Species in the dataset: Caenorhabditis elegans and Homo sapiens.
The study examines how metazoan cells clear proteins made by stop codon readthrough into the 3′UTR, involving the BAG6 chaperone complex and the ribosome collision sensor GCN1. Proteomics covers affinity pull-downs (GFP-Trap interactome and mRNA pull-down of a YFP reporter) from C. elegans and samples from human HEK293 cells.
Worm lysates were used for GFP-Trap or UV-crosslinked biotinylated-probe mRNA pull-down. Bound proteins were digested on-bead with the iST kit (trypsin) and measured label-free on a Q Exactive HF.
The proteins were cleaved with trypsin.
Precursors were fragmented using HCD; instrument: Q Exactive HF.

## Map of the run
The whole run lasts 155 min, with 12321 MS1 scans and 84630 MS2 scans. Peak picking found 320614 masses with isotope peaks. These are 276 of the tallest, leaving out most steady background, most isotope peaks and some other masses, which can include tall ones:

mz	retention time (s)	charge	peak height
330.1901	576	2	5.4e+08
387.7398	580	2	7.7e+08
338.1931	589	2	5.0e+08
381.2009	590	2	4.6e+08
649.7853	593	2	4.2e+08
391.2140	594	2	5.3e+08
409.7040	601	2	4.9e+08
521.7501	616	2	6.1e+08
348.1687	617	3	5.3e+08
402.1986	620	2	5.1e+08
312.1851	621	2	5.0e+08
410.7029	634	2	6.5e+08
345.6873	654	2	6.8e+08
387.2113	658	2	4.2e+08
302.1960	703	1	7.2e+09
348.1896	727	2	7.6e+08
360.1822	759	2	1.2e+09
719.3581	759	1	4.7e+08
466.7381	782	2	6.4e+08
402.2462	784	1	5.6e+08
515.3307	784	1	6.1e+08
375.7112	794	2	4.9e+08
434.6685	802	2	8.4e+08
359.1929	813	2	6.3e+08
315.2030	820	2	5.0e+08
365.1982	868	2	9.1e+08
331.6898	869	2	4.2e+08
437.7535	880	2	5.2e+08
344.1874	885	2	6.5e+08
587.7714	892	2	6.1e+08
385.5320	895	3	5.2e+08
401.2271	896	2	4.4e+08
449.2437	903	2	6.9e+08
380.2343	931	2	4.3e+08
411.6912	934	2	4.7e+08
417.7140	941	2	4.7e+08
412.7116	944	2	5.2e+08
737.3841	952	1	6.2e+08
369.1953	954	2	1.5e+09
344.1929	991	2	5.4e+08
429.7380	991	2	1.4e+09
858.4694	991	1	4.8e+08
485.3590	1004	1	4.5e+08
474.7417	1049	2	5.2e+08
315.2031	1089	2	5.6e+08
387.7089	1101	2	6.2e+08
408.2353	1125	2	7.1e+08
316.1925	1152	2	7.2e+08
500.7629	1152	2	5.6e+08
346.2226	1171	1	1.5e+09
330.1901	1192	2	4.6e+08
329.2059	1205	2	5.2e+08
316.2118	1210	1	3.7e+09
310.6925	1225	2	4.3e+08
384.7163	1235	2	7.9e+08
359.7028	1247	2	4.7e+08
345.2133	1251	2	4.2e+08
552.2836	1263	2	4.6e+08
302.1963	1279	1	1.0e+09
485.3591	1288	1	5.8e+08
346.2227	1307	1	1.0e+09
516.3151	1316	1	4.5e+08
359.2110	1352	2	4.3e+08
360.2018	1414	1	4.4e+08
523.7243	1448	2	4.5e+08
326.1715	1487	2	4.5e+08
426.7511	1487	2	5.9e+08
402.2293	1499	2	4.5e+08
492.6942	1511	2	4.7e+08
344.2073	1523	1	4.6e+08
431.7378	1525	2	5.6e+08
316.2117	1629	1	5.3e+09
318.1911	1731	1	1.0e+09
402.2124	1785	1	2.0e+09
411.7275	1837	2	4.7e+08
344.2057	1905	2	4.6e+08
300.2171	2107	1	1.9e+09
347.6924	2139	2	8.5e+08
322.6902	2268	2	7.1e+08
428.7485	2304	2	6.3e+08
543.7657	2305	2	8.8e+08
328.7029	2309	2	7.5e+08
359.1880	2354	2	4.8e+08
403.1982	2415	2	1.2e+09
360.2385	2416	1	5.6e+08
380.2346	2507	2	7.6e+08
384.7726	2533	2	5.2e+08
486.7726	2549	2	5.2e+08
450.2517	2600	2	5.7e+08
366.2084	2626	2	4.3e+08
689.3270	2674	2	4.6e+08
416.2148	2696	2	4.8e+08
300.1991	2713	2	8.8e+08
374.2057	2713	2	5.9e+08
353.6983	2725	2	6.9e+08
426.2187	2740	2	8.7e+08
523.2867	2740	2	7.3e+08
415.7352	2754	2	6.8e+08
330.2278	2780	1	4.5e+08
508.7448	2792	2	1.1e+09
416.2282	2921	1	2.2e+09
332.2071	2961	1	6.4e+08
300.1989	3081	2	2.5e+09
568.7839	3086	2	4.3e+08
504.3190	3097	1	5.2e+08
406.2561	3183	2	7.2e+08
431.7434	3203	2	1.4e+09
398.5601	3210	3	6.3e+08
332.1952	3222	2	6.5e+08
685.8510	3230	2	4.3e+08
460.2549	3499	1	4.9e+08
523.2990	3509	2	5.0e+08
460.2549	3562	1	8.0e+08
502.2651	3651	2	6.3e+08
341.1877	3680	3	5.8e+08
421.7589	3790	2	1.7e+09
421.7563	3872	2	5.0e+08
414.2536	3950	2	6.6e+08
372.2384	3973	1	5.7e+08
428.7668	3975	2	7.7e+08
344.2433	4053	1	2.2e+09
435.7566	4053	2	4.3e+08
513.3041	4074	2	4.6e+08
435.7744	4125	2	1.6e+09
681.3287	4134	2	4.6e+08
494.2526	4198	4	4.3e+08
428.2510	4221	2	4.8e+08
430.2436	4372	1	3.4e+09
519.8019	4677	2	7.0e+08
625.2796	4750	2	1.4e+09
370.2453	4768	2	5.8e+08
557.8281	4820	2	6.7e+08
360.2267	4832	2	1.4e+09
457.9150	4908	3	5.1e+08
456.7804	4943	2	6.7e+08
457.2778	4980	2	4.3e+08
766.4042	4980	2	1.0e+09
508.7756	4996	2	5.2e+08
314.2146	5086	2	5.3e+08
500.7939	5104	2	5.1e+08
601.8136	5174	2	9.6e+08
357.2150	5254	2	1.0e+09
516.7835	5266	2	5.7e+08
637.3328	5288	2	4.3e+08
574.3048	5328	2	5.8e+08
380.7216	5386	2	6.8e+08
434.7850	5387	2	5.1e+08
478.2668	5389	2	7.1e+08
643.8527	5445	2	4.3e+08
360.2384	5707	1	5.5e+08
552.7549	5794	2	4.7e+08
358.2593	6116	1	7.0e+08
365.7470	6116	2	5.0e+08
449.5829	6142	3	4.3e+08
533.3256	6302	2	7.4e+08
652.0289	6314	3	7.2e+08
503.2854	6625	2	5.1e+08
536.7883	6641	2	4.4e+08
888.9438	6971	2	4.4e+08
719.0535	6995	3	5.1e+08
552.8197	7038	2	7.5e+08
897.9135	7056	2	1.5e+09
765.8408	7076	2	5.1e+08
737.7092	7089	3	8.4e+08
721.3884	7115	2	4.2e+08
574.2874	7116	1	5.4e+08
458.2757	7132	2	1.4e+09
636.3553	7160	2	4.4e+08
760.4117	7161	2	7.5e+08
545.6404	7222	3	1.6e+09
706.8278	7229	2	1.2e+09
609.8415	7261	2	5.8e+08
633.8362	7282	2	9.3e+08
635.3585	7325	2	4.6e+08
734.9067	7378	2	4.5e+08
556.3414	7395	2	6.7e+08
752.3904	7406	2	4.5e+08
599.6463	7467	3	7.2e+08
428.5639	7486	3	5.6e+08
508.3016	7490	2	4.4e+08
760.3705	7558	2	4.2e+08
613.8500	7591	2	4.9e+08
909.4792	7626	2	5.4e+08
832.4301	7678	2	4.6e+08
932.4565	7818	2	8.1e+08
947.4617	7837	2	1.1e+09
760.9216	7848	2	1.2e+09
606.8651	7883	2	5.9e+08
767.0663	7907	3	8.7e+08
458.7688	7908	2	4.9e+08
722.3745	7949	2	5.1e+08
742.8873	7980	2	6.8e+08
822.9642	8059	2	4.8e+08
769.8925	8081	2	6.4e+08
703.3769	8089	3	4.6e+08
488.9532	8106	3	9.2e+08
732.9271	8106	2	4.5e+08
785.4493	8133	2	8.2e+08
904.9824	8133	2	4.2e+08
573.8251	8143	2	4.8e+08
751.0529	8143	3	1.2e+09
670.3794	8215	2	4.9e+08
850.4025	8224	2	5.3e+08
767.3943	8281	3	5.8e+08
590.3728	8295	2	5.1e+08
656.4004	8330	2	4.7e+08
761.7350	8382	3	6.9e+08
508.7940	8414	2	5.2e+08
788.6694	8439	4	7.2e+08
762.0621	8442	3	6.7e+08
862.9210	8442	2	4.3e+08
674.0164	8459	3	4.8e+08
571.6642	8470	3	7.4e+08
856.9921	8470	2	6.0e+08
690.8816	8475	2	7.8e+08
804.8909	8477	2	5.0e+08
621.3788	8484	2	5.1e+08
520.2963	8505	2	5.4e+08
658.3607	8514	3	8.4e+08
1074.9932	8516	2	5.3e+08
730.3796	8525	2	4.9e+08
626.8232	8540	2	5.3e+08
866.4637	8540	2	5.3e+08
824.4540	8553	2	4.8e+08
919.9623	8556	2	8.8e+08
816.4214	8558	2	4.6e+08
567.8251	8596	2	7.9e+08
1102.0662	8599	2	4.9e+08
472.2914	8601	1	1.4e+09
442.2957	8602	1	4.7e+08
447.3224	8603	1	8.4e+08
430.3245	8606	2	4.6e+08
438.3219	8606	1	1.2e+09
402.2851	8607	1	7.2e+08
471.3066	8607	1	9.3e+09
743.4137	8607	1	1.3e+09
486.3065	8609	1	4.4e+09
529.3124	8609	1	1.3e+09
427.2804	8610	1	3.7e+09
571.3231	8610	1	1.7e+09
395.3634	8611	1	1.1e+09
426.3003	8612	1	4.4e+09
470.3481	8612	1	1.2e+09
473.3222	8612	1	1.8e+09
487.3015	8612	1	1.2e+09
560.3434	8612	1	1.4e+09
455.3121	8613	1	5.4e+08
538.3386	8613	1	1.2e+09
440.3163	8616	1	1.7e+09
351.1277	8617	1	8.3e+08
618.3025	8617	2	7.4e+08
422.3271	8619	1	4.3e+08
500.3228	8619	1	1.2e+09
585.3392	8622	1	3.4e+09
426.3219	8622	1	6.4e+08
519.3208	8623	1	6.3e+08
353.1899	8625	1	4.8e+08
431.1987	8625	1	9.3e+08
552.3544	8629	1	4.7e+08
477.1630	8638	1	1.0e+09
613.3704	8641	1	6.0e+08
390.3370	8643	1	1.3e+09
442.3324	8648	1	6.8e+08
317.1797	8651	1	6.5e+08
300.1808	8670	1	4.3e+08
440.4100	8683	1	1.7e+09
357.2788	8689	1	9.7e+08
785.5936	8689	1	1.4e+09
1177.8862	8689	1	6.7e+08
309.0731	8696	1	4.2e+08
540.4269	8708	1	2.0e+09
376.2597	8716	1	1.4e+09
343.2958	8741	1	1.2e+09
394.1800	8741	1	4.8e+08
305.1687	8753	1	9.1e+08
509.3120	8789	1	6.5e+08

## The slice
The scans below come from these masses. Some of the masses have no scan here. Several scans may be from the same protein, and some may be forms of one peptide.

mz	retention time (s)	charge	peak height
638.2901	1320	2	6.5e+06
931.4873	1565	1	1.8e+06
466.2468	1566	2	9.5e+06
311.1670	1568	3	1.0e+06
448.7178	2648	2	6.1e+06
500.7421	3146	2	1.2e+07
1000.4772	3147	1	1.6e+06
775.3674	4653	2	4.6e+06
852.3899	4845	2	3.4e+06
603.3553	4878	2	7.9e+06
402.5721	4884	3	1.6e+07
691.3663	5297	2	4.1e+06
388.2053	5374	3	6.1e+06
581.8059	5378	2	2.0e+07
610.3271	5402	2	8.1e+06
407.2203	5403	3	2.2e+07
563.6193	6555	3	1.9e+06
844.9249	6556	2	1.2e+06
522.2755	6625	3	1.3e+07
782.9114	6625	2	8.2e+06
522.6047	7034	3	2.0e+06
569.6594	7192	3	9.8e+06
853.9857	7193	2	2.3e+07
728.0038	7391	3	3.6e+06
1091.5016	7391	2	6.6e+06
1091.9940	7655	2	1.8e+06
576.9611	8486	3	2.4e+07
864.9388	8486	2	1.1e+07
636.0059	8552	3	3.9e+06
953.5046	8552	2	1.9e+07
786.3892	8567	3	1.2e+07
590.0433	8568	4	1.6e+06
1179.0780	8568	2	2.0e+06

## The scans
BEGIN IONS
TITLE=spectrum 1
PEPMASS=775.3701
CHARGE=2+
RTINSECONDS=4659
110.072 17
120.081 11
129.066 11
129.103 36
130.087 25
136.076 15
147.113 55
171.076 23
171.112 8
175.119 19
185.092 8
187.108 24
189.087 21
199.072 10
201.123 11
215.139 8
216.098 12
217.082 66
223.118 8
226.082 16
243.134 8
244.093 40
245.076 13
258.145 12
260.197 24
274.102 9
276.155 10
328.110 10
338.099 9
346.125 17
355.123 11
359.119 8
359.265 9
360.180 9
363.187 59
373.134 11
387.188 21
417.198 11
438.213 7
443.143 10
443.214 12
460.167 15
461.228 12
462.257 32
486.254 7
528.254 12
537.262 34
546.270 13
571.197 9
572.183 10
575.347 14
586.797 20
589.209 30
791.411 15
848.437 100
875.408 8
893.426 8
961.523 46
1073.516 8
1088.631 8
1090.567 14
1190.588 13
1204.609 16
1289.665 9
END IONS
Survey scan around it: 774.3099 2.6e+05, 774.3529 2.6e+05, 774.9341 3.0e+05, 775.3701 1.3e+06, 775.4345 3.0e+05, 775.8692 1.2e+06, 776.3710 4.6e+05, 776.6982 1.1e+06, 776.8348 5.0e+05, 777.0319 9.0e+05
Ion assignments: 147.113 y1, 276.155 y2, 363.187 y3, 462.257 y4, 575.347 y5, 791.411 y7, 848.437 y8, 961.523 y9, 1090.567 y10, 1204.609 y11, 217.082 b2, 346.125 b3, 460.167 b4, 589.209 b5, 129.103 y1-H2O, 130.087 y1-NH3, 258.145 y2-H2O, 199.072 b2-H2O, 328.110 b3-H2O, 443.143 b4-NH3, 571.197 b5-H2O, 572.183 b5-NH3, 189.087 a2, 171.112 internal IG, 187.108 internal VS, 215.139 internal EI-CO, 216.098 internal EN-CO, 226.082 internal EN-H2O, 243.134 internal EI, 244.093 internal EN, 245.076 internal DE, 274.102 internal GSE, 355.123 internal ENE-H2O, 359.119 internal DEN, 373.134 internal ENE, 387.188 internal EIGS
Matches:
* TDENEIGSEIVSEK | 99%
Source protein: TNFR-Cys domain-containing protein (CELE_T02C5.1, H2L0K1)

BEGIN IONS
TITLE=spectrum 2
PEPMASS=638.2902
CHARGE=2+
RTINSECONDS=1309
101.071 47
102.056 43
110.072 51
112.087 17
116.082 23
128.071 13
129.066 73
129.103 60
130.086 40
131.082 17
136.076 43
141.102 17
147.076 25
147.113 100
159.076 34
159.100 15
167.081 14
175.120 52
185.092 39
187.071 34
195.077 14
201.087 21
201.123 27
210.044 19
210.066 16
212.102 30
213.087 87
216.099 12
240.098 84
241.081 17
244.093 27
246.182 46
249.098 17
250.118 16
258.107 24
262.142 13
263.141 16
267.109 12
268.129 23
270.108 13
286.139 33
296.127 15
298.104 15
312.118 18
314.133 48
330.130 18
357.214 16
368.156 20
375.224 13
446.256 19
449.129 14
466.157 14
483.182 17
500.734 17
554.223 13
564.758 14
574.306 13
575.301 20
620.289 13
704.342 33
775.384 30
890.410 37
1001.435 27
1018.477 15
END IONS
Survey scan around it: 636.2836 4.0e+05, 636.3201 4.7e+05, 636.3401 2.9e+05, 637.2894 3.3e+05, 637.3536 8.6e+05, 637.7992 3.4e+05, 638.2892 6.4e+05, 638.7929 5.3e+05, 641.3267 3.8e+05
Ion assignments: 147.113 y1, 246.182 y2, 375.224 y3, 446.256 y4, 575.301 y5, 704.342 y6, 775.384 y7, 890.410 y8, 1018.477 y9, 258.107 b2, 129.103 y1-H2O, 130.086 y1-NH3, 357.214 y3-H2O, 1001.435 y9-NH3, 500.734 y9-H2O²⁺, 564.758 y10-H2O²⁺, 240.098 b2-H2O, 241.081 b2-NH3, 368.156 b3-H2O, 483.182 b4-H2O, 554.223 b5-H2O, 102.056 a1, 312.118 internal AEE-H2O, 330.130 internal AEE, 101.071 immonium Q
Matches:
* EQQDAEEAEVK | 99%
Source protein: Brix domain-containing protein (lpd-6, O44991)

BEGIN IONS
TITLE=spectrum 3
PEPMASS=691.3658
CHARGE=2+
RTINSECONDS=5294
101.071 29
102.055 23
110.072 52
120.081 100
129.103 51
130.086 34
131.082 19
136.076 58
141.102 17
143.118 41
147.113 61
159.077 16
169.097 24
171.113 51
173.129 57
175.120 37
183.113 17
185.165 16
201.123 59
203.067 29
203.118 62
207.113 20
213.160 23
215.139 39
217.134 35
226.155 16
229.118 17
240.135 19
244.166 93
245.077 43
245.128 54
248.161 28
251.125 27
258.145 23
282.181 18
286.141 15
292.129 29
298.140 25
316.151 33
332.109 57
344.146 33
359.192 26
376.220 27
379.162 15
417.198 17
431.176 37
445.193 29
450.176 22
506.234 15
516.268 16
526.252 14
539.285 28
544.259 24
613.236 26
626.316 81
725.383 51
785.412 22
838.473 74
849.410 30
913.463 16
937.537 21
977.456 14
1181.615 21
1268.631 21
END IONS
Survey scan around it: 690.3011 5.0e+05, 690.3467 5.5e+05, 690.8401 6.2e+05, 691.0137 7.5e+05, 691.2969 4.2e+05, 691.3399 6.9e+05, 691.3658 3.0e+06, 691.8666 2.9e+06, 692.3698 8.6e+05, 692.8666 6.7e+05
Ion assignments: 147.113 y1, 248.161 y2, 376.220 y3, 539.285 y4, 626.316 y5, 725.383 y6, 838.473 y7, 937.537 y8, 1181.615 y10, 1268.631 y11, 201.123 b2, 316.151 b3, 445.193 b4, 544.259 b5, 129.103 y1-H2O, 130.086 y1-NH3, 359.192 y3-NH3, 183.113 b2-H2O, 298.140 b3-H2O, 526.252 b5-H2O, 173.129 a2, 417.198 a4, 516.268 a5, 332.109 internal SDE, 344.146 internal DEV, 379.162 internal SYQ, 431.176 internal SDEV, 101.071 immonium Q, 102.055 immonium E, 136.076 immonium Y
Matches:
* ISDEVLVSYQTK | 99%
Source protein: TNFR-Cys domain-containing protein (CELE_T02C5.1, H2L0K1)

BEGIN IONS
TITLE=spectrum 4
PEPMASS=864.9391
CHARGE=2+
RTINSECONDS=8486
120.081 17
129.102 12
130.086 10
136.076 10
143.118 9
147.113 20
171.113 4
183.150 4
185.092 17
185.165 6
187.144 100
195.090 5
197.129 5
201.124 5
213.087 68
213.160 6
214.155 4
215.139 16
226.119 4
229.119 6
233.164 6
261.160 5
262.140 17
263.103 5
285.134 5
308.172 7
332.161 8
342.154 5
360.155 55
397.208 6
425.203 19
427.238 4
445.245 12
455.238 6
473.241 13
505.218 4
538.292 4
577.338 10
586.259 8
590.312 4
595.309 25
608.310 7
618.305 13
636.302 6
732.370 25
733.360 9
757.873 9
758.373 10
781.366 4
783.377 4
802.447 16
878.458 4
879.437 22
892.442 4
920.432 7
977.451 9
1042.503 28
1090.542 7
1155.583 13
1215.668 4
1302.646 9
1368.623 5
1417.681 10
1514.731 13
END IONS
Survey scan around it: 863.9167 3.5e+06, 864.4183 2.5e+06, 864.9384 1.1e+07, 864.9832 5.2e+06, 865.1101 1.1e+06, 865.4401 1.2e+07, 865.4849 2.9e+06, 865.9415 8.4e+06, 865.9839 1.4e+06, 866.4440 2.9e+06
Ion assignments: 147.113 y1, 262.140 y2, 425.203 y3, 538.292 y4, 595.309 y5, 732.370 y6, 879.437 y7, 1042.503 y8, 1155.583 y9, 1302.646 y10, 1417.681 y11, 1514.731 y12, 757.873 y12²⁺, 215.139 b2, 129.102 y1-H2O, 130.086 y1-NH3, 197.129 b2-H2O, 187.144 a2, 143.118 internal GI-CO, 171.113 internal GI, 185.092 internal PD-CO, 195.090 internal HG, 213.087 internal PD, 233.164 internal FL-CO, 261.160 internal FL, 263.103 internal DF, 285.134 internal FH, 308.172 internal HGI, 342.154 internal FHG, 360.155 internal PDF, 455.238 internal FHGI, 473.241 internal LPDF, 505.218 internal YFHG, 636.302 internal PDFLY, 783.377 internal PDFLYF, 120.081 immonium F, 136.076 immonium Y, 758.373 y12²⁺ M+1
Matches:
* TLPDFLYFHGIYDK | 99%
Source protein: Carboxypeptidase (ctsa-2, Q94269)

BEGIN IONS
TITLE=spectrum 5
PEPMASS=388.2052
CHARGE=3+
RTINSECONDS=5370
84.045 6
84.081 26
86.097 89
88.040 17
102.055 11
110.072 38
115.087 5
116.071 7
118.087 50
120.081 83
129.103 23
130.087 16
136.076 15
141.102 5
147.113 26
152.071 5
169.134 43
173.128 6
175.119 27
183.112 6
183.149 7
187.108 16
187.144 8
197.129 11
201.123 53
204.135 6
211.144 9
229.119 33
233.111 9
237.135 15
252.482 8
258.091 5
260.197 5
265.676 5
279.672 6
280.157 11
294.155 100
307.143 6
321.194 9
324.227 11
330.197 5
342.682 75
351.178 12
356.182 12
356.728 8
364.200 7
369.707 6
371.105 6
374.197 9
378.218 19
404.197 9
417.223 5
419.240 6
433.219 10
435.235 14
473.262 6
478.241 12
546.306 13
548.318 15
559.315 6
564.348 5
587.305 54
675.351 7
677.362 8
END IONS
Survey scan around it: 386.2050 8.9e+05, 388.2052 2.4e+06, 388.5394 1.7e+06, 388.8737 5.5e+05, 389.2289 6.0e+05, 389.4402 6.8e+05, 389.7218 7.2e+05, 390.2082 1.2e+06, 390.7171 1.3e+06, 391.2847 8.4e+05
Ion assignments: 118.087 y1, 233.111 y2, 237.135 b2, 374.197 b3, 473.262 b4, 587.305 b5, 294.155 b5²⁺, 342.682 b6²⁺, 356.182 b3-H2O, 351.178 internal HVN, 88.040 immonium D, 110.072 immonium H, 120.081 immonium F
Matches:
* HVHVNPVFDV | 99%
Source protein: TNFR-Cys domain-containing protein (CELE_T02C5.1, H2L0K1)

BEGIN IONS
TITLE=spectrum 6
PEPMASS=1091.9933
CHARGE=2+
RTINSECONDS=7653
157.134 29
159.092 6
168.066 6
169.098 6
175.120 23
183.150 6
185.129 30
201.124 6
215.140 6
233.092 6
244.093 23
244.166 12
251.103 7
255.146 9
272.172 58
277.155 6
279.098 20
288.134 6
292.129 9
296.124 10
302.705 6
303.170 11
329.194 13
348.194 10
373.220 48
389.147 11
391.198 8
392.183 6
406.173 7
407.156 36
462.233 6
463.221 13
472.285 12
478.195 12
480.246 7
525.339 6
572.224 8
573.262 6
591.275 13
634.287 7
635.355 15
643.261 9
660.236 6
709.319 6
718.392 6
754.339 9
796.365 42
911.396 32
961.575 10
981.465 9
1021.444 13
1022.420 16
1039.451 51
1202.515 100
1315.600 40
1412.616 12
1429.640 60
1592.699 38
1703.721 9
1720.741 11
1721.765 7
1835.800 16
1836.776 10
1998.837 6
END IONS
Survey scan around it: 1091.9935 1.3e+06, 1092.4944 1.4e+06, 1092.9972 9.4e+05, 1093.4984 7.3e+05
Ion assignments: no assignments
Matches: unassigned

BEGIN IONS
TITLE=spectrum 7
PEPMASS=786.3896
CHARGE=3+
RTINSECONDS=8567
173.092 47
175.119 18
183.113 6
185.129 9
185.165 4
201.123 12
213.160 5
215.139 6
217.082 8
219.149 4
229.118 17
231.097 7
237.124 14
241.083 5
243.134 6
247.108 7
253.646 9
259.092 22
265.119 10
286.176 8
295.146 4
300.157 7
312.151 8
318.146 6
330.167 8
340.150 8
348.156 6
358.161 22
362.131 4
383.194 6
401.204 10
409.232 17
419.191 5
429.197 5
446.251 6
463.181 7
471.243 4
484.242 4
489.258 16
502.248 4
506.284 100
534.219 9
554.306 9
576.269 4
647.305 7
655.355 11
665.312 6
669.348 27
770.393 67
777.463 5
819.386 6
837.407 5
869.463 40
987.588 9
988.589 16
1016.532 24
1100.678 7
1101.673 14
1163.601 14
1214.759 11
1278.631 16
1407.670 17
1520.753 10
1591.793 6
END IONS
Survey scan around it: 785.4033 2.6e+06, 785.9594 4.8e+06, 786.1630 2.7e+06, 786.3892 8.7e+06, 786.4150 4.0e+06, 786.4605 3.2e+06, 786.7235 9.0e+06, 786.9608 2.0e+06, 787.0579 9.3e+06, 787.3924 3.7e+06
Ion assignments: 175.119 y1, 409.232 y3, 506.284 y4, 253.646 y4²⁺, 669.348 y5, 770.393 y6, 869.463 y7, 1016.532 y8, 1163.601 y9, 1278.631 y10, 1407.670 y11, 1520.753 y12, 1591.793 y13, 173.092 b2, 286.176 b3, 401.204 b4, 502.248 b5, 665.312 b6, 837.407 b8, 489.258 y4-NH3, 383.194 b4-H2O, 484.242 b5-H2O, 647.305 b6-H2O, 819.386 b8-H2O, 183.113 internal VT-H2O, 185.129 internal AL, 201.123 internal VT, 215.139 internal LE-CO, 217.082 internal DT, 229.118 internal LD, 237.124 internal TY-CO, 243.134 internal LE, 247.108 internal TY-H2O, 265.119 internal TY, 295.146 internal FF, 300.157 internal ALD, 330.167 internal LDT, 340.150 internal LED-H2O, 358.161 internal LED, 429.197 internal ALED
Matches:
* TALDTYTALEDFFVTYPPHR | 99%
Source protein: Carboxypeptidase (ctsa-2, Q94269)

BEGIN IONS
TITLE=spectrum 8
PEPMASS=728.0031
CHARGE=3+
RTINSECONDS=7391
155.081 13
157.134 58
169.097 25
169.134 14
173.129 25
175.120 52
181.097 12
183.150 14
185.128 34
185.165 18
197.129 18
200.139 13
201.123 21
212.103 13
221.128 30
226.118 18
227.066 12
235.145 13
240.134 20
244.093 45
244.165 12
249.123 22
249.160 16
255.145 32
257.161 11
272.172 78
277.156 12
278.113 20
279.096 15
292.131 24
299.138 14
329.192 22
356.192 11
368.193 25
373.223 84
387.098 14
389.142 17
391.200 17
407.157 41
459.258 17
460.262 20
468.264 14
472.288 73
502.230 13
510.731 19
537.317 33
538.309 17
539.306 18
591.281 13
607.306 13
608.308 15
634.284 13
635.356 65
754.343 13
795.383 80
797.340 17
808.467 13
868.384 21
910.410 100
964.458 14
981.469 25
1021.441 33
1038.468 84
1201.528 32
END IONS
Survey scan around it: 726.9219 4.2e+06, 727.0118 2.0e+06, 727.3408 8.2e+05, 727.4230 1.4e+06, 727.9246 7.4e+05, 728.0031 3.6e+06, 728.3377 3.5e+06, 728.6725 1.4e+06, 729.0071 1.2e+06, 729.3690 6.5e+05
Ion assignments: 175.120 y1, 272.172 y2, 373.223 y3, 472.288 y4, 635.356 y5, 795.383 y6, 910.410 y7, 1038.468 y8, 1201.528 y9, 185.128 b2, 591.281 b5, 754.343 b6, 868.384 b7, 981.469 b8, 255.145 y2-NH3, 356.192 y3-NH3, 1021.441 y8-NH3, 510.731 y8-H2O²⁺, 157.134 a2, 173.129 internal VT-CO, 201.123 internal VT, 244.093 internal DQ, 249.160 internal LY-CO, 277.156 internal LY, 278.113 internal YN, 279.096 internal YD, 292.131 internal QY, 391.200 internal YNL, 407.157 internal YDQ
Matches:
* ALYDQYNLYQDC(+57.02)YVTPR | 99%
Source protein: Carboxypeptidase (ctsa-2, Q94269)

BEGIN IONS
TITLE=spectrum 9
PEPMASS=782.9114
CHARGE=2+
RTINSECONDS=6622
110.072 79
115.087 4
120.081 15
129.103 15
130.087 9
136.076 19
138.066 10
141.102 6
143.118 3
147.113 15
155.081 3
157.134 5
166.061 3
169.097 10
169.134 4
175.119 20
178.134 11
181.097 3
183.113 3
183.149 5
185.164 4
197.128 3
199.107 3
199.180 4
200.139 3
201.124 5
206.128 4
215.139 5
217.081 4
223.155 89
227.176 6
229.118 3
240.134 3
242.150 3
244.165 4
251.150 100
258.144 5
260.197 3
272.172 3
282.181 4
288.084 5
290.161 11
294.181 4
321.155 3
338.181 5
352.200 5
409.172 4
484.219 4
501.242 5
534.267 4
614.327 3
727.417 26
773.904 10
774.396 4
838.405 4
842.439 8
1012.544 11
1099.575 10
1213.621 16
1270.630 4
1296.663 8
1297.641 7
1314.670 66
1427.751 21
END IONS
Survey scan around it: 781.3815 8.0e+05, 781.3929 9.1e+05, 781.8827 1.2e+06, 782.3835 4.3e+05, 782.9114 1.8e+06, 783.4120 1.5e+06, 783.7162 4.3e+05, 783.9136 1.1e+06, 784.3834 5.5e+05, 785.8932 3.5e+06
Ion assignments: 175.119 y1, 338.181 y2, 501.242 y3, 614.327 y4, 727.417 y5, 842.439 y6, 1012.544 y8, 1099.575 y9, 1213.621 y10, 1314.670 y11, 1427.751 y12, 251.150 b2, 352.200 b3, 838.405 b8, 321.155 y2-NH3, 484.219 y3-NH3, 1296.663 y11-H2O, 1297.641 y11-NH3, 223.155 a2, 773.904 precursor-H2O²⁺, 774.396 precursor-NH3²⁺, 197.128 internal LT-H2O, 199.180 internal LL-CO, 201.124 internal ID-CO, 215.139 internal LT, 227.176 internal LL, 229.118 internal ID, 240.134 internal SGI-H2O, 258.144 internal SGI, 110.072 immonium H, 136.076 immonium Y
Matches:
* HLTNSGIDLLYYR | 99%
Source protein: Carboxypeptidase (ctsa-2, Q94269)

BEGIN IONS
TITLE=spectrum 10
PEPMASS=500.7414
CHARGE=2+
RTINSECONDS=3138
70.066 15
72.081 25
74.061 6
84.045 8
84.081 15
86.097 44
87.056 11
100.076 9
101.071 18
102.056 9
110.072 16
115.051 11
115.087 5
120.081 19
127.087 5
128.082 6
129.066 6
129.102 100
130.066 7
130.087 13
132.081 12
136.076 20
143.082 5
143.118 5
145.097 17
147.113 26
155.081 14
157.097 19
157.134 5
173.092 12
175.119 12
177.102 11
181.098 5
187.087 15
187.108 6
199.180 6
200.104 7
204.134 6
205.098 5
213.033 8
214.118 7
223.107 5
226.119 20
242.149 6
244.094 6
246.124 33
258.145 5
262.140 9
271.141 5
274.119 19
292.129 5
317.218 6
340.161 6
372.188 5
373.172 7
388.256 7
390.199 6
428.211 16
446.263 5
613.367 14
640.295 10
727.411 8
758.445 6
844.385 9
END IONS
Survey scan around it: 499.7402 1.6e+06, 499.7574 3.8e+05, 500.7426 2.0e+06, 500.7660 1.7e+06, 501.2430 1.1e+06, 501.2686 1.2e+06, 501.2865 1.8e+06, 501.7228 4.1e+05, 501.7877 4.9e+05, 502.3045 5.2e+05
Ion assignments: 147.113 y1, 262.140 y2, 390.199 y3, 640.295 y5, 844.385 y7, 157.097 b2, 214.118 b3, 130.087 y1-NH3, 372.188 y3-H2O, 373.172 y3-NH3, 129.102 a2, 274.119 internal GFS-H2O, 292.129 internal GFS, 72.081 immonium V, 84.045 immonium Q-NH3, 84.081 immonium K-NH3, 101.071 immonium Q, 120.081 immonium F, 136.076 immonium Y
Matches:
* GVGFSYQDK | 99%
Source protein: Carboxypeptidase (ctsa-2, Q94269)

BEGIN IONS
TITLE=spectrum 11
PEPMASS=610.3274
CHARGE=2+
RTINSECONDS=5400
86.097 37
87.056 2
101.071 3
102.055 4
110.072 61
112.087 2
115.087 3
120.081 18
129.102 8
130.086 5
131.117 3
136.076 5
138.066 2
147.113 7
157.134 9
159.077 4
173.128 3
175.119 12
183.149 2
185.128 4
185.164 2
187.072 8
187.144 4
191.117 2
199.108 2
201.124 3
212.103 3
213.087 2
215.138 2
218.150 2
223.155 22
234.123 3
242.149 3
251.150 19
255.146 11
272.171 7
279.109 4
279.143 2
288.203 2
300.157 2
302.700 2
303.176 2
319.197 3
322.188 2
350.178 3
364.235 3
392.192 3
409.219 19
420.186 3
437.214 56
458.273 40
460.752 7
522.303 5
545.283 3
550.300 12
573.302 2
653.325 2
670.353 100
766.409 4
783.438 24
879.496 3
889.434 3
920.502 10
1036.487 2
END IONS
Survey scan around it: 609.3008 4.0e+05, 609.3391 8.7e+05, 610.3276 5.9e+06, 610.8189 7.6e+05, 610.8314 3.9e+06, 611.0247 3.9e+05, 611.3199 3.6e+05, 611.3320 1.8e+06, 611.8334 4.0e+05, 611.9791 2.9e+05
Ion assignments: 175.119 y1, 272.171 y2, 458.273 y4, 573.302 y5, 670.353 y6, 783.438 y7, 920.502 y8, 460.752 y8²⁺, 187.072 b2, 300.157 b3, 437.214 b4, 550.300 b5, 255.146 y2-NH3, 653.325 y6-NH3, 766.409 y7-NH3, 159.077 a2, 409.219 a4, 522.303 a5, 157.134 internal AL-CO, 185.128 internal AL, 213.087 internal PD, 223.155 internal LH-CO, 251.150 internal LH, 322.188 internal ALH, 364.235 internal LHI, 86.097 immonium L/I, 110.072 immonium H, 112.087 immonium R-NH3
Matches:
* DALHIPDSVPR | 99%
Source protein: Carboxypeptidase (ctsa-2, Q94269)

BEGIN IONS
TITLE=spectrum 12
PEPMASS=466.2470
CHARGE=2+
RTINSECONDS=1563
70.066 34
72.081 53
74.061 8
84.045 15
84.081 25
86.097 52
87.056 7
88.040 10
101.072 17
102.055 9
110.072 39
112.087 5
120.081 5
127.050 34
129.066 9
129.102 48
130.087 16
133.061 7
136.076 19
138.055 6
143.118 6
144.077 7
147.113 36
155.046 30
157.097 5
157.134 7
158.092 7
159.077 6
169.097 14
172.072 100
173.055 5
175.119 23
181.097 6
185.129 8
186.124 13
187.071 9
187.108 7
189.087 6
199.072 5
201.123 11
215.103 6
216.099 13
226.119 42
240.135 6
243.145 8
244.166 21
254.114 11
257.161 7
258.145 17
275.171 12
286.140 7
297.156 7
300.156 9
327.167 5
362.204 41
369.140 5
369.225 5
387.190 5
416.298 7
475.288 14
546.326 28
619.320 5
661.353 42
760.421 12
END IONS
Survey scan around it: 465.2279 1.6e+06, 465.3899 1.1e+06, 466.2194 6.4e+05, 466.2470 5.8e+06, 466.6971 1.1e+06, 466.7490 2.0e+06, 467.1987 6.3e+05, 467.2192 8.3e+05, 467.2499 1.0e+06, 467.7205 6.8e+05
Ion assignments: 147.113 y1, 275.171 y2, 362.204 y3, 475.288 y4, 546.326 y5, 661.353 y6, 760.421 y7, 172.072 b2, 129.102 y1-H2O, 130.087 y1-NH3, 257.161 y2-H2O, 258.145 y2-NH3, 155.046 b2-NH3, 254.114 b3-NH3, 369.140 b4-NH3, 144.077 a2, 243.145 a3, 157.134 internal AL-CO, 159.077 internal DA-CO, 185.129 internal AL, 187.071 internal DA, 187.108 internal VD-CO, 201.123 internal LS, 215.103 internal VD, 216.099 internal SQ, 286.140 internal VDA, 300.156 internal DAL, 387.190 internal DALS, 72.081 immonium V, 84.045 immonium Q-NH3, 84.081 immonium K-NH3, 86.097 immonium L/I, 87.056 immonium N, 88.040 immonium D, 101.072 immonium Q
Matches:
* GNVDALSQK | 99%
Source protein: Brix domain-containing protein (lpd-6, O44991)

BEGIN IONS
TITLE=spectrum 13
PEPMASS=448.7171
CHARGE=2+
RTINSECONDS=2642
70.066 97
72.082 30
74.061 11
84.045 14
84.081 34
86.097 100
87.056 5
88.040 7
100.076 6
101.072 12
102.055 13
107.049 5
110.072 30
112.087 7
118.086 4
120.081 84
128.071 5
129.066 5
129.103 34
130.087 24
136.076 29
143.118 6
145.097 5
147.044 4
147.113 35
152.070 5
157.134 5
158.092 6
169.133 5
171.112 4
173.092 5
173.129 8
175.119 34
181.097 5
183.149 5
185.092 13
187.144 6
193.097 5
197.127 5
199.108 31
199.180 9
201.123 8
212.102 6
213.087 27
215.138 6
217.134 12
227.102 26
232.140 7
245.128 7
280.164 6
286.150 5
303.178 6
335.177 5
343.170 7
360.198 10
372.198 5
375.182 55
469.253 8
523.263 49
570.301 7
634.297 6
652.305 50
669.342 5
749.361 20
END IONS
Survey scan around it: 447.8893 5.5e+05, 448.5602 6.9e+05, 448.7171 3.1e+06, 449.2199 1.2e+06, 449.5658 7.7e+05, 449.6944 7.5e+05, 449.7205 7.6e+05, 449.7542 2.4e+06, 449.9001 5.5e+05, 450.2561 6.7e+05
Ion assignments: 175.119 y1, 232.140 y2, 360.198 y3, 523.263 y4, 652.305 y5, 749.361 y6, 375.182 y6²⁺, 245.128 b2, 158.092 y1-NH3, 343.170 y3-NH3, 634.297 y5-H2O, 217.134 a2, 199.108 internal PE-CO, 227.102 internal PE, 70.066 immonium P, 84.045 immonium E-H2O, 101.072 immonium Q, 102.055 immonium E, 112.087 immonium R-NH3, 120.081 immonium F, 136.076 immonium Y
Matches:
* FPEYQGR | 99%
Source protein: Carboxypeptidase (ctsa-2, Q94269)

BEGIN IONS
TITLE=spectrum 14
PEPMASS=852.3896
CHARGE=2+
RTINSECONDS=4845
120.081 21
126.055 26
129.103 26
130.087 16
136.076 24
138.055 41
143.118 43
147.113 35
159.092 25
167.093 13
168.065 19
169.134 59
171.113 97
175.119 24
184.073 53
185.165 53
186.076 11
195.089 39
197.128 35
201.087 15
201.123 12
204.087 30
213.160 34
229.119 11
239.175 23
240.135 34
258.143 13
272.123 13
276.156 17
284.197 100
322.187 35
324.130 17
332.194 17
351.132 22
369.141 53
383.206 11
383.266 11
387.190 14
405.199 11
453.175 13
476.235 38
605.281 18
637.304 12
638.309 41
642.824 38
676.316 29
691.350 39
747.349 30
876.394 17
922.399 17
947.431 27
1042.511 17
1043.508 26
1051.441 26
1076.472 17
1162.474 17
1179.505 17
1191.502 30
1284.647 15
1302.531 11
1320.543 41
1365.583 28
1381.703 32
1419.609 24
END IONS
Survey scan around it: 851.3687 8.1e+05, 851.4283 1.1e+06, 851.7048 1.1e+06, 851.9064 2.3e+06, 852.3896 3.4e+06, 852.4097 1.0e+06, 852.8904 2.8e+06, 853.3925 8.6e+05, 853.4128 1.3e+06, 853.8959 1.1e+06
Ion assignments: 147.113 y1, 332.194 y3, 922.399 y8, 1051.441 y9, 1179.505 y10, 1365.583 y11, 240.135 b3, 129.103 y1-H2O, 130.087 y1-NH3, 201.123 y2-NH3, 1162.474 y10-NH3, 159.092 immonium W
Matches:
* AAPVWQEC(+57.02)SDDINAK | 90%
Source protein: Carboxypeptidase (ctsa-2, Q94269)

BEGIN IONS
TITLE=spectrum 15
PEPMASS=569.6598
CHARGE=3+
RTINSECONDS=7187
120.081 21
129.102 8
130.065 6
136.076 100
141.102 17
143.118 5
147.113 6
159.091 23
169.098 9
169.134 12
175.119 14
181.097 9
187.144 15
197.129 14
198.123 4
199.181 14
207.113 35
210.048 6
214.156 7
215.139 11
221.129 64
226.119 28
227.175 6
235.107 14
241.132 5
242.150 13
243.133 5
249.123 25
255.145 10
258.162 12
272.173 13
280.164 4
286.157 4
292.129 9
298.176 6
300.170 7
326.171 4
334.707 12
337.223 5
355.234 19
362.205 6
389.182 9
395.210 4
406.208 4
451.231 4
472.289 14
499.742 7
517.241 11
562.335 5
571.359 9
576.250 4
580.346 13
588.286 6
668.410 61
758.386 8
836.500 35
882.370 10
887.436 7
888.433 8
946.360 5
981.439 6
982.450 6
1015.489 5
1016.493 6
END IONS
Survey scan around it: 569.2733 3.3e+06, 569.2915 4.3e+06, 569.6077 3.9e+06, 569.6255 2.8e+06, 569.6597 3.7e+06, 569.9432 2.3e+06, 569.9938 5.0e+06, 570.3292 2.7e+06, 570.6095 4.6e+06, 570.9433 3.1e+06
Ion assignments: 175.119 y1, 272.173 y2, 472.289 y4, 571.359 y5, 668.410 y6, 334.707 y6²⁺, 836.500 y8, 242.150 b2, 355.234 b3, 580.346 b5, 255.145 y2-NH3, 337.223 b3-H2O, 562.335 b5-H2O, 214.156 a2, 280.164 internal PVT-H2O, 298.176 internal PVT, 389.182 internal PQY, 517.241 internal PQYQ, 136.076 immonium Y
Matches:
* QLLPQYQPAPVTVPR | 99%
Source protein: Carboxypeptidase (ctsa-2, Q94269)

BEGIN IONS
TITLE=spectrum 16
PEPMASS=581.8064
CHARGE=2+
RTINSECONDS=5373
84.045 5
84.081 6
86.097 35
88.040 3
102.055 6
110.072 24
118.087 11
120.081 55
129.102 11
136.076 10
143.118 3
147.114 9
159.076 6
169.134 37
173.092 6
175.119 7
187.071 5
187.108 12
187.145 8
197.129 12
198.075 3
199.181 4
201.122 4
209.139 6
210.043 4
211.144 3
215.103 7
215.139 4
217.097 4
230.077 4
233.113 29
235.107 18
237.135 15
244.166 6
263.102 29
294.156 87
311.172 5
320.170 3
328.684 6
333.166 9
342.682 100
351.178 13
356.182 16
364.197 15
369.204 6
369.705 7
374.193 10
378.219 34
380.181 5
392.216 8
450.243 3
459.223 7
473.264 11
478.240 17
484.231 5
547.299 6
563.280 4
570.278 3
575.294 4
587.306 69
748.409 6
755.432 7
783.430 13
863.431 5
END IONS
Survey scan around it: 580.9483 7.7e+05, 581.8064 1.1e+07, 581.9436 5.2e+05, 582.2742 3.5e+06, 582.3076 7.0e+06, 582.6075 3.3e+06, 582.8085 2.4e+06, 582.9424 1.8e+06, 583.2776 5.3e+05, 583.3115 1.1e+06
Same neutral mass as scan 5, in a different charge state and at about the same time. Shared peaks include that scan's b2, b3, b4, b5, b5²⁺, b6²⁺, y1 and y2.
Ion assignments: 118.087 y1, 233.113 y2, 380.181 y3, 237.135 b2, 374.193 b3, 473.264 b4, 587.306 b5, 294.156 b5²⁺, 342.682 b6²⁺, 783.430 b7, 392.216 b7²⁺, 215.103 y2-H2O, 356.182 b3-H2O, 570.278 b5-NH3, 209.139 a2, 755.432 a7, 169.134 internal PV-CO, 197.129 internal PV, 235.107 internal FD-CO, 263.102 internal FD, 311.172 internal VNP, 351.178 internal HVN, 450.243 internal VHVN, 459.223 internal PVFD, 88.040 immonium D, 110.072 immonium H, 120.081 immonium F
Matches:
* HVHVNPVFDV | 99%
Source protein: TNFR-Cys domain-containing protein (CELE_T02C5.1, H2L0K1)

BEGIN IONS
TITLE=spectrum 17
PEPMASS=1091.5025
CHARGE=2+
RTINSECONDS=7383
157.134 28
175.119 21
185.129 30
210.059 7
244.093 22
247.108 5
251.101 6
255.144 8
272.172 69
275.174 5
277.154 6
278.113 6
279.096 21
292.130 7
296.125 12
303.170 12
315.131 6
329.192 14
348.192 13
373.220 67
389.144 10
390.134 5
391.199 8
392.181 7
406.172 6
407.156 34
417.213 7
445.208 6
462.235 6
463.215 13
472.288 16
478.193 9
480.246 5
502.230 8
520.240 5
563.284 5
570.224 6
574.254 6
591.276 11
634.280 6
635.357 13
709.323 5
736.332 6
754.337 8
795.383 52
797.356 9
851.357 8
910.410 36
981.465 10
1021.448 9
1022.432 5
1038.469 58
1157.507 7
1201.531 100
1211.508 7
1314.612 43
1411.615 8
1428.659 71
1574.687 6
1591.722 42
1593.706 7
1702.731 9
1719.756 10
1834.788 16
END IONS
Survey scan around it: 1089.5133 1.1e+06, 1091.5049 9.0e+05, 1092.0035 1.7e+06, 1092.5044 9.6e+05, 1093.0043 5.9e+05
The same neutral mass as scan 8, at another charge and at about the same time. The peaks in common include scan 8's y2, y3, y4, y5, y6, y7, y8 and y9.
Ion assignments: 175.119 y1, 272.172 y2, 373.220 y3, 472.288 y4, 635.357 y5, 795.383 y6, 910.410 y7, 1038.469 y8, 1201.531 y9, 1314.612 y10, 1428.659 y11, 1591.722 y12, 185.129 b2, 348.192 b3, 463.215 b4, 591.276 b5, 754.337 b6, 981.465 b8, 255.144 y2-NH3, 1021.448 y8-NH3, 1574.687 y12-NH3, 445.208 b4-H2O, 574.254 b5-NH3, 736.332 b6-H2O, 851.357 b7-NH3, 157.134 a2, 563.284 a5, 244.093 internal DQ, 251.101 internal YD-CO, 277.154 internal LY, 278.113 internal YN, 279.096 internal YD, 292.130 internal QY, 391.199 internal YNL, 392.181 internal LYD, 406.172 internal QYN, 407.156 internal YDQ, 520.240 internal LYDQ, 570.224 internal YDQY
Matches:
* ALYDQYNLYQDC(+57.02)YVTPR | 99%
Source protein: Carboxypeptidase (ctsa-2, Q94269)

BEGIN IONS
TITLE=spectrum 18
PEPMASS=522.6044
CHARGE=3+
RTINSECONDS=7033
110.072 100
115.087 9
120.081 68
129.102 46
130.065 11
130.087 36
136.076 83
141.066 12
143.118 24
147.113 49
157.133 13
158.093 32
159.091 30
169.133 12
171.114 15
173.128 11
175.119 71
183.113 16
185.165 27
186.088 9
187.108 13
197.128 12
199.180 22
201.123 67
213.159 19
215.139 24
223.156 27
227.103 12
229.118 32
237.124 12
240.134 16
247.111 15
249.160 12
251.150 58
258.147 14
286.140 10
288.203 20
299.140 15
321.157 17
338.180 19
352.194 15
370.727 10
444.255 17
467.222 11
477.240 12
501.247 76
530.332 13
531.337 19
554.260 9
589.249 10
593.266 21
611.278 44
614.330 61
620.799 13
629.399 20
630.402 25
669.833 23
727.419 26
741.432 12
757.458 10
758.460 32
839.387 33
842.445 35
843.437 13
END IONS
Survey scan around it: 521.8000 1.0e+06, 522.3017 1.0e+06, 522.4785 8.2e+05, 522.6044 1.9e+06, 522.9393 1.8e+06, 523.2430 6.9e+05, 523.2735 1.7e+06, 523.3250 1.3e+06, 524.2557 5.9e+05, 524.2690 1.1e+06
Against scan 9, the neutral mass is about 0.98 Da heavier. Recurring here: scan 9's b2, b3, y1, y2, y3, y4, y5 and y6. Shifted by that mass: that scan's b8 to 839.387.
Ion assignments: 175.119 y1, 338.180 y2, 501.247 y3, 614.330 y4, 727.419 y5, 842.445 y6, 251.150 b2, 352.194 b3, 467.222 b4, 554.260 b5, 611.278 b6, 839.387 b8, 158.093 y1-NH3, 321.157 y2-NH3, 593.266 b6-H2O, 223.156 a2, 143.118 internal GI-CO, 171.114 internal GI, 197.128 internal LT-H2O, 201.123 internal ID-CO, 215.139 internal LT, 229.118 internal ID, 240.134 internal SGI-H2O, 258.147 internal SGI, 286.140 internal GID, 110.072 immonium H, 136.076 immonium Y
Matches:
* HLTN(+0.98)SGIDLLYYR | 98%
Source protein: Carboxypeptidase (ctsa-2, Q94269)

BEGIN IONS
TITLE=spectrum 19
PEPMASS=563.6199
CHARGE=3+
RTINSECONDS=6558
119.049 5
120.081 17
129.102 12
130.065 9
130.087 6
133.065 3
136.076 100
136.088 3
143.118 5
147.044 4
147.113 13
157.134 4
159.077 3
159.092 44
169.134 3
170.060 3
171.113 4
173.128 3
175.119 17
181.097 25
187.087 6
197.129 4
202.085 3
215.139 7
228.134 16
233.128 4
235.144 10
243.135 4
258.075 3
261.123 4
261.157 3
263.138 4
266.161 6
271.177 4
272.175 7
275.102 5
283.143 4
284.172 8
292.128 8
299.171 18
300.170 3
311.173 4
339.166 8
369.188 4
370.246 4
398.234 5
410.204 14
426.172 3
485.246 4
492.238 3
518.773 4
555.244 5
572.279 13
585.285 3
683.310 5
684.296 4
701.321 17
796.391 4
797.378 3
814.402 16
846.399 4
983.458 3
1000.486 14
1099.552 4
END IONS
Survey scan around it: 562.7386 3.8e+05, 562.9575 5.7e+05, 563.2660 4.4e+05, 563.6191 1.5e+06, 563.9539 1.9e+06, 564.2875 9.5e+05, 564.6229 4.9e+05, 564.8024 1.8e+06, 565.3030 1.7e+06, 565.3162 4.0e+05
Ion assignments: 147.113 y1, 284.172 y2, 485.246 y4, 572.279 y5, 701.321 y6, 814.402 y7, 1000.486 y8, 1099.552 y9, 292.128 b2, 129.102 y1-H2O, 130.087 y1-NH3, 266.161 y2-H2O, 683.310 y6-H2O, 684.296 y6-NH3, 796.391 y7-H2O, 797.378 y7-NH3, 983.458 y8-NH3, 492.238 y8-NH3²⁺, 275.102 b2-NH3, 143.118 internal GL-CO, 171.113 internal GL, 215.139 internal LE-CO, 228.134 internal GGL, 243.135 internal LE, 272.175 internal WL-CO, 299.171 internal GGLA, 300.170 internal WL, 426.172 internal SSNH, 136.076 immonium Y, 159.092 immonium W
Matches:
* YQGGLAVWLESSNHK | 99%
Source protein: Cytochrome c oxidase subunit 1 (ctc-1, P24893)

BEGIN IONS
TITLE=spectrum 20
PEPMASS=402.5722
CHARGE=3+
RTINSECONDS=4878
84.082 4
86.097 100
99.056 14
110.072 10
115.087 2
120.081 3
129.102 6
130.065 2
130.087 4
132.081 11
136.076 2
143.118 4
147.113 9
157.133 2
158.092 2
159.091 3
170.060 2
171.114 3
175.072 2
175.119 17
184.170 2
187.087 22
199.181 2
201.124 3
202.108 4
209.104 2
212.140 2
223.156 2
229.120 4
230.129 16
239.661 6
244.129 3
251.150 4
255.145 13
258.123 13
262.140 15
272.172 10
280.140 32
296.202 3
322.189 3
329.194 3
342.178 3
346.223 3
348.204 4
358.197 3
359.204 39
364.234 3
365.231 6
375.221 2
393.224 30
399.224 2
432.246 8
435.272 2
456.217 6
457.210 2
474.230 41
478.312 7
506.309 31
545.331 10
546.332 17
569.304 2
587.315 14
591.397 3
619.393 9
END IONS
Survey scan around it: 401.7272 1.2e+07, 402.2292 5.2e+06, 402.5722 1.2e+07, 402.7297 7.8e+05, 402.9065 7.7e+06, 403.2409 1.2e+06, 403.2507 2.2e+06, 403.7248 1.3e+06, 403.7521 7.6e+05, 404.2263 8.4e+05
Ion assignments: 175.119 y1, 272.172 y2, 359.204 y3, 474.230 y4, 587.315 y5, 280.140 b3, 393.224 b4, 506.309 b5, 619.393 b6, 158.092 y1-NH3, 255.145 y2-NH3, 342.178 y3-NH3, 456.217 y4-H2O, 569.304 y5-H2O, 115.087 a2, 365.231 a4, 478.312 a5, 591.397 a6, 201.124 internal ID-CO, 209.104 internal AH, 223.156 internal HI-CO, 229.120 internal ID, 251.150 internal HI, 322.189 internal AHI, 364.234 internal HIL, 435.272 internal AHIL, 86.097 immonium L/I, 110.072 immonium H
Matches:
* AAHILIIDSPR | 99%
Source protein: Carboxypeptidase (ctsa-2, Q94269)

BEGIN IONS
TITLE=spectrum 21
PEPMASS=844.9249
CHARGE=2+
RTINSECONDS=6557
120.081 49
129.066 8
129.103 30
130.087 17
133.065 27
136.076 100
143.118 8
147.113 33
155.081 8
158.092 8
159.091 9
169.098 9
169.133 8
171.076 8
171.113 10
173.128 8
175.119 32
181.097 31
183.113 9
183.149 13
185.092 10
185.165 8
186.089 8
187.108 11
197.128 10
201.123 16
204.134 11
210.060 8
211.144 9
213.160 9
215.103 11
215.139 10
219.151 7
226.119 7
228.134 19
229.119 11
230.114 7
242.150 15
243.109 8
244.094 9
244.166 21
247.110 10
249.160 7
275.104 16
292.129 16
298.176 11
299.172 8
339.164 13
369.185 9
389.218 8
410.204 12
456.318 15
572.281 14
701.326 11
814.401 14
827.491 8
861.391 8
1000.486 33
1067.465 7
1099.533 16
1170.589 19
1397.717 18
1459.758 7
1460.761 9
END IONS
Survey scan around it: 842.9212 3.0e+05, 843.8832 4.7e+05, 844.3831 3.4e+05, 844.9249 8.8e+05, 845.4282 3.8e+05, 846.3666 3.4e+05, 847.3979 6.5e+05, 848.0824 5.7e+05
Same neutral mass as scan 19, at another charge and at about the same time. The peaks in common include that scan's b2, y1, y5, y6, y7 and y8.
Ion assignments: 147.113 y1, 572.281 y5, 701.326 y6, 814.401 y7, 1000.486 y8, 1170.589 y10, 1397.717 y13, 292.129 b2, 129.103 y1-H2O, 130.087 y1-NH3, 275.104 b2-NH3, 228.134 internal GGL, 242.150 internal GLA, 243.109 internal QGG, 299.172 internal GGLA, 136.076 immonium Y, 159.091 immonium W
Matches:
* YQGGLAVWLESSNHK | 99%
Source protein: Cytochrome c oxidase subunit 1 (ctc-1, P24893)

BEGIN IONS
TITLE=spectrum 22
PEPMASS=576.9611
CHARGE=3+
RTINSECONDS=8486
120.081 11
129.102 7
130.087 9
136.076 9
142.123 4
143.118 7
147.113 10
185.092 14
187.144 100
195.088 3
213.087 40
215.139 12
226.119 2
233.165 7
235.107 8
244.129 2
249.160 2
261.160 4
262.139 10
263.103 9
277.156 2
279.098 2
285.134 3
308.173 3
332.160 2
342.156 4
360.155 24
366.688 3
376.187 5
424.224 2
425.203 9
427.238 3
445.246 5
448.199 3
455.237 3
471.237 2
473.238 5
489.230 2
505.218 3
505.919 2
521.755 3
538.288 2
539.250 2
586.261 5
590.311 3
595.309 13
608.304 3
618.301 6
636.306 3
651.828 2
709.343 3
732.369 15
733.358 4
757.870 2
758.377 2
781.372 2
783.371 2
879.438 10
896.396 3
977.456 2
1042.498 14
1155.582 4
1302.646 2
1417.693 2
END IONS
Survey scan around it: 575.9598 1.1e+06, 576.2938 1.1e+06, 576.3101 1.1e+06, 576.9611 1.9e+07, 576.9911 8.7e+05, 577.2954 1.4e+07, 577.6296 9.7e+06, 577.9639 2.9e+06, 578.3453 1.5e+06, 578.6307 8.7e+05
Same neutral mass as scan 4, at another charge and at about the same time. Recurring here: scan 4's y4, y5, y6, y7, y8, y9, y10 and y12²⁺.
Ion assignments: 147.113 y1, 262.139 y2, 425.203 y3, 538.288 y4, 595.309 y5, 732.369 y6, 366.688 y6²⁺, 879.438 y7, 1042.498 y8, 521.755 y8²⁺, 1155.582 y9, 1302.646 y10, 651.828 y10²⁺, 709.343 y11²⁺, 757.870 y12²⁺, 215.139 b2, 129.102 y1-H2O, 130.087 y1-NH3, 244.129 y2-H2O, 187.144 a2, 185.092 internal PD-CO, 195.088 internal HG, 213.087 internal PD, 233.165 internal FL-CO, 235.107 internal DF-CO, 249.160 internal LY-CO, 261.160 internal FL, 263.103 internal DF, 277.156 internal LY, 279.098 internal YD, 285.134 internal FH, 308.173 internal HGI, 342.156 internal FHG, 360.155 internal PDF, 376.187 internal DFL, 424.224 internal FLY, 448.199 internal YFH, 455.237 internal FHGI, 471.237 internal HGIY, 473.238 internal LPDF, 505.218 internal YFHG, 539.250 internal DFLY, 636.306 internal PDFLY, 783.371 internal PDFLYF, 120.081 immonium F, 136.076 immonium Y, 758.377 y12²⁺ M+1
Matches:
* TLPDFLYFHGIYDK | 99%
Source protein: Carboxypeptidase (ctsa-2, Q94269)

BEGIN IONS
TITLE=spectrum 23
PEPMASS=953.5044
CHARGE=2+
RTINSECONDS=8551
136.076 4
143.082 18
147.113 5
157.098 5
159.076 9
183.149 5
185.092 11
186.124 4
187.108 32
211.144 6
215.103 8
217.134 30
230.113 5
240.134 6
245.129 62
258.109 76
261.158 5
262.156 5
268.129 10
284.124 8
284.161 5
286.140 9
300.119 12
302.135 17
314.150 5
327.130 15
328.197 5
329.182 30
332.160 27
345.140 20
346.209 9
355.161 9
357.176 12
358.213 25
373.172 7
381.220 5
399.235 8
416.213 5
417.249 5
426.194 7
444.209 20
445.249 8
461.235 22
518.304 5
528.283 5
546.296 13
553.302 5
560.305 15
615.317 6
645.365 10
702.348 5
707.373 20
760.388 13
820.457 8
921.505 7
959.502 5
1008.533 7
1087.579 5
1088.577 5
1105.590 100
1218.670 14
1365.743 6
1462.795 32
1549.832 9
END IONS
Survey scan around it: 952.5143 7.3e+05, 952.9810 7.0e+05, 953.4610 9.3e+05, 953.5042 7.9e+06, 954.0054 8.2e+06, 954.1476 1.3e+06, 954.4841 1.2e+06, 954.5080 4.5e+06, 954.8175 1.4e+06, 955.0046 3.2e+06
Ion assignments: 147.113 y1, 346.209 y3, 461.235 y4, 560.305 y5, 707.373 y6, 820.457 y7, 921.505 y8, 1008.533 y9, 1105.590 y10, 553.302 y10²⁺, 1218.670 y11, 1365.743 y12, 1462.795 y13, 1549.832 y14, 143.082 b2, 258.109 b3, 357.176 b4, 444.209 b5, 328.197 y3-H2O, 329.182 y3-NH3, 1087.579 y10-H2O, 426.194 b5-H2O, 230.113 a3, 416.213 a5, 157.098 internal SP-CO, 183.149 internal LP-CO, 185.092 internal SP, 187.108 internal VS, 211.144 internal LP, 215.103 internal DV, 217.134 internal PF-CO, 245.129 internal PF, 261.158 internal FL, 284.124 internal DVS-H2O, 284.161 internal VSP, 286.140 internal ADV, 302.135 internal DVS, 314.150 internal SPF-H2O, 332.160 internal SPF, 358.213 internal PFL, 373.172 internal ADVS, 546.296 internal PSTLF, 645.365 internal PSTLFV, 1088.577 y10-H2O M+1
Matches:
* AADVSPFLPSTLFVDQAK | 99%
Source protein: Carboxypeptidase (ctsa-2, Q94269)

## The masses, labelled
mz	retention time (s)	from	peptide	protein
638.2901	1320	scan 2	EQQDAEEAEVK	lpd-6
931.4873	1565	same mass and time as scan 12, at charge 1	GNVDALSQK	lpd-6
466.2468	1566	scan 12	GNVDALSQK	lpd-6
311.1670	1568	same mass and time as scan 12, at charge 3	GNVDALSQK	lpd-6
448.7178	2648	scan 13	FPEYQGR	ctsa-2
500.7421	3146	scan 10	GVGFSYQDK	ctsa-2
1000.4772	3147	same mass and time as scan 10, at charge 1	GVGFSYQDK	ctsa-2
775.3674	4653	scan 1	TDENEIGSEIVSEK	TNFR-Cys domain-containing protein (H2L0K1)
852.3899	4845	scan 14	AAPVWQEC(+57.02)SDDINAK	ctsa-2
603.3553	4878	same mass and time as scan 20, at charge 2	AAHILIIDSPR	ctsa-2
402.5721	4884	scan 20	AAHILIIDSPR	ctsa-2
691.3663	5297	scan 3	ISDEVLVSYQTK	TNFR-Cys domain-containing protein (H2L0K1)
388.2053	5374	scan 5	HVHVNPVFDV	TNFR-Cys domain-containing protein (H2L0K1)
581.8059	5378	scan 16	HVHVNPVFDV	TNFR-Cys domain-containing protein (H2L0K1)
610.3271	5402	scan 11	DALHIPDSVPR	ctsa-2
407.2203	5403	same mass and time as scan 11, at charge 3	DALHIPDSVPR	ctsa-2
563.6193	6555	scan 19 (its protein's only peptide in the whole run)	YQGGLAVWLESSNHK	ctc-1 (rests on one peptide)
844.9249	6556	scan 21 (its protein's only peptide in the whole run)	YQGGLAVWLESSNHK	ctc-1 (rests on one peptide)
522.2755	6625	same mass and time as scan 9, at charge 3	HLTNSGIDLLYYR	ctsa-2
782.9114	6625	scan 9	HLTNSGIDLLYYR	ctsa-2
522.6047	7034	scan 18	HLTN(+0.98)SGIDLLYYR	ctsa-2
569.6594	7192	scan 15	QLLPQYQPAPVTVPR	ctsa-2
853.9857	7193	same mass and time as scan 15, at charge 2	QLLPQYQPAPVTVPR	ctsa-2
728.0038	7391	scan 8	ALYDQYNLYQDC(+57.02)YVTPR	ctsa-2
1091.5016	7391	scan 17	ALYDQYNLYQDC(+57.02)YVTPR	ctsa-2
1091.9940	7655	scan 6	no label	-
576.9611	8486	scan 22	TLPDFLYFHGIYDK	ctsa-2
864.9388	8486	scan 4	TLPDFLYFHGIYDK	ctsa-2
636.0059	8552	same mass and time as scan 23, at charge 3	AADVSPFLPSTLFVDQAK	ctsa-2
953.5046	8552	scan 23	AADVSPFLPSTLFVDQAK	ctsa-2
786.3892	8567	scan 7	TALDTYTALEDFFVTYPPHR	ctsa-2
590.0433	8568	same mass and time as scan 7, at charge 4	TALDTYTALEDFFVTYPPHR	ctsa-2
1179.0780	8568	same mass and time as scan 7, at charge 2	TALDTYTALEDFFVTYPPHR	ctsa-2

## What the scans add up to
- Scans 1, 3, 5 and 16: 3 peptides of TNFR-Cys domain-containing protein (CELE_T02C5.1, H2L0K1). These scans cover residues 77-88, 185-198 and 383-392 of its 392 residues.
- Scans 2 and 12: 2 peptides of Brix domain-containing protein (lpd-6, O44991). These scans cover residues 18-26 and 375-385 of its 573 residues.
- Scans 4, 7, 8, 9, 10, 11, 13, 14, 15, 17, 18, 20, 22 and 23: 11 peptides of Carboxypeptidase (ctsa-2, Q94269). These scans cover residues 161-167, 216-228, 402-416, 1440-1457, 1648-1662, 1753-1772, 1785-1804, 1858-1871, 1933-1949 and 2014-2024 of its 2314 residues.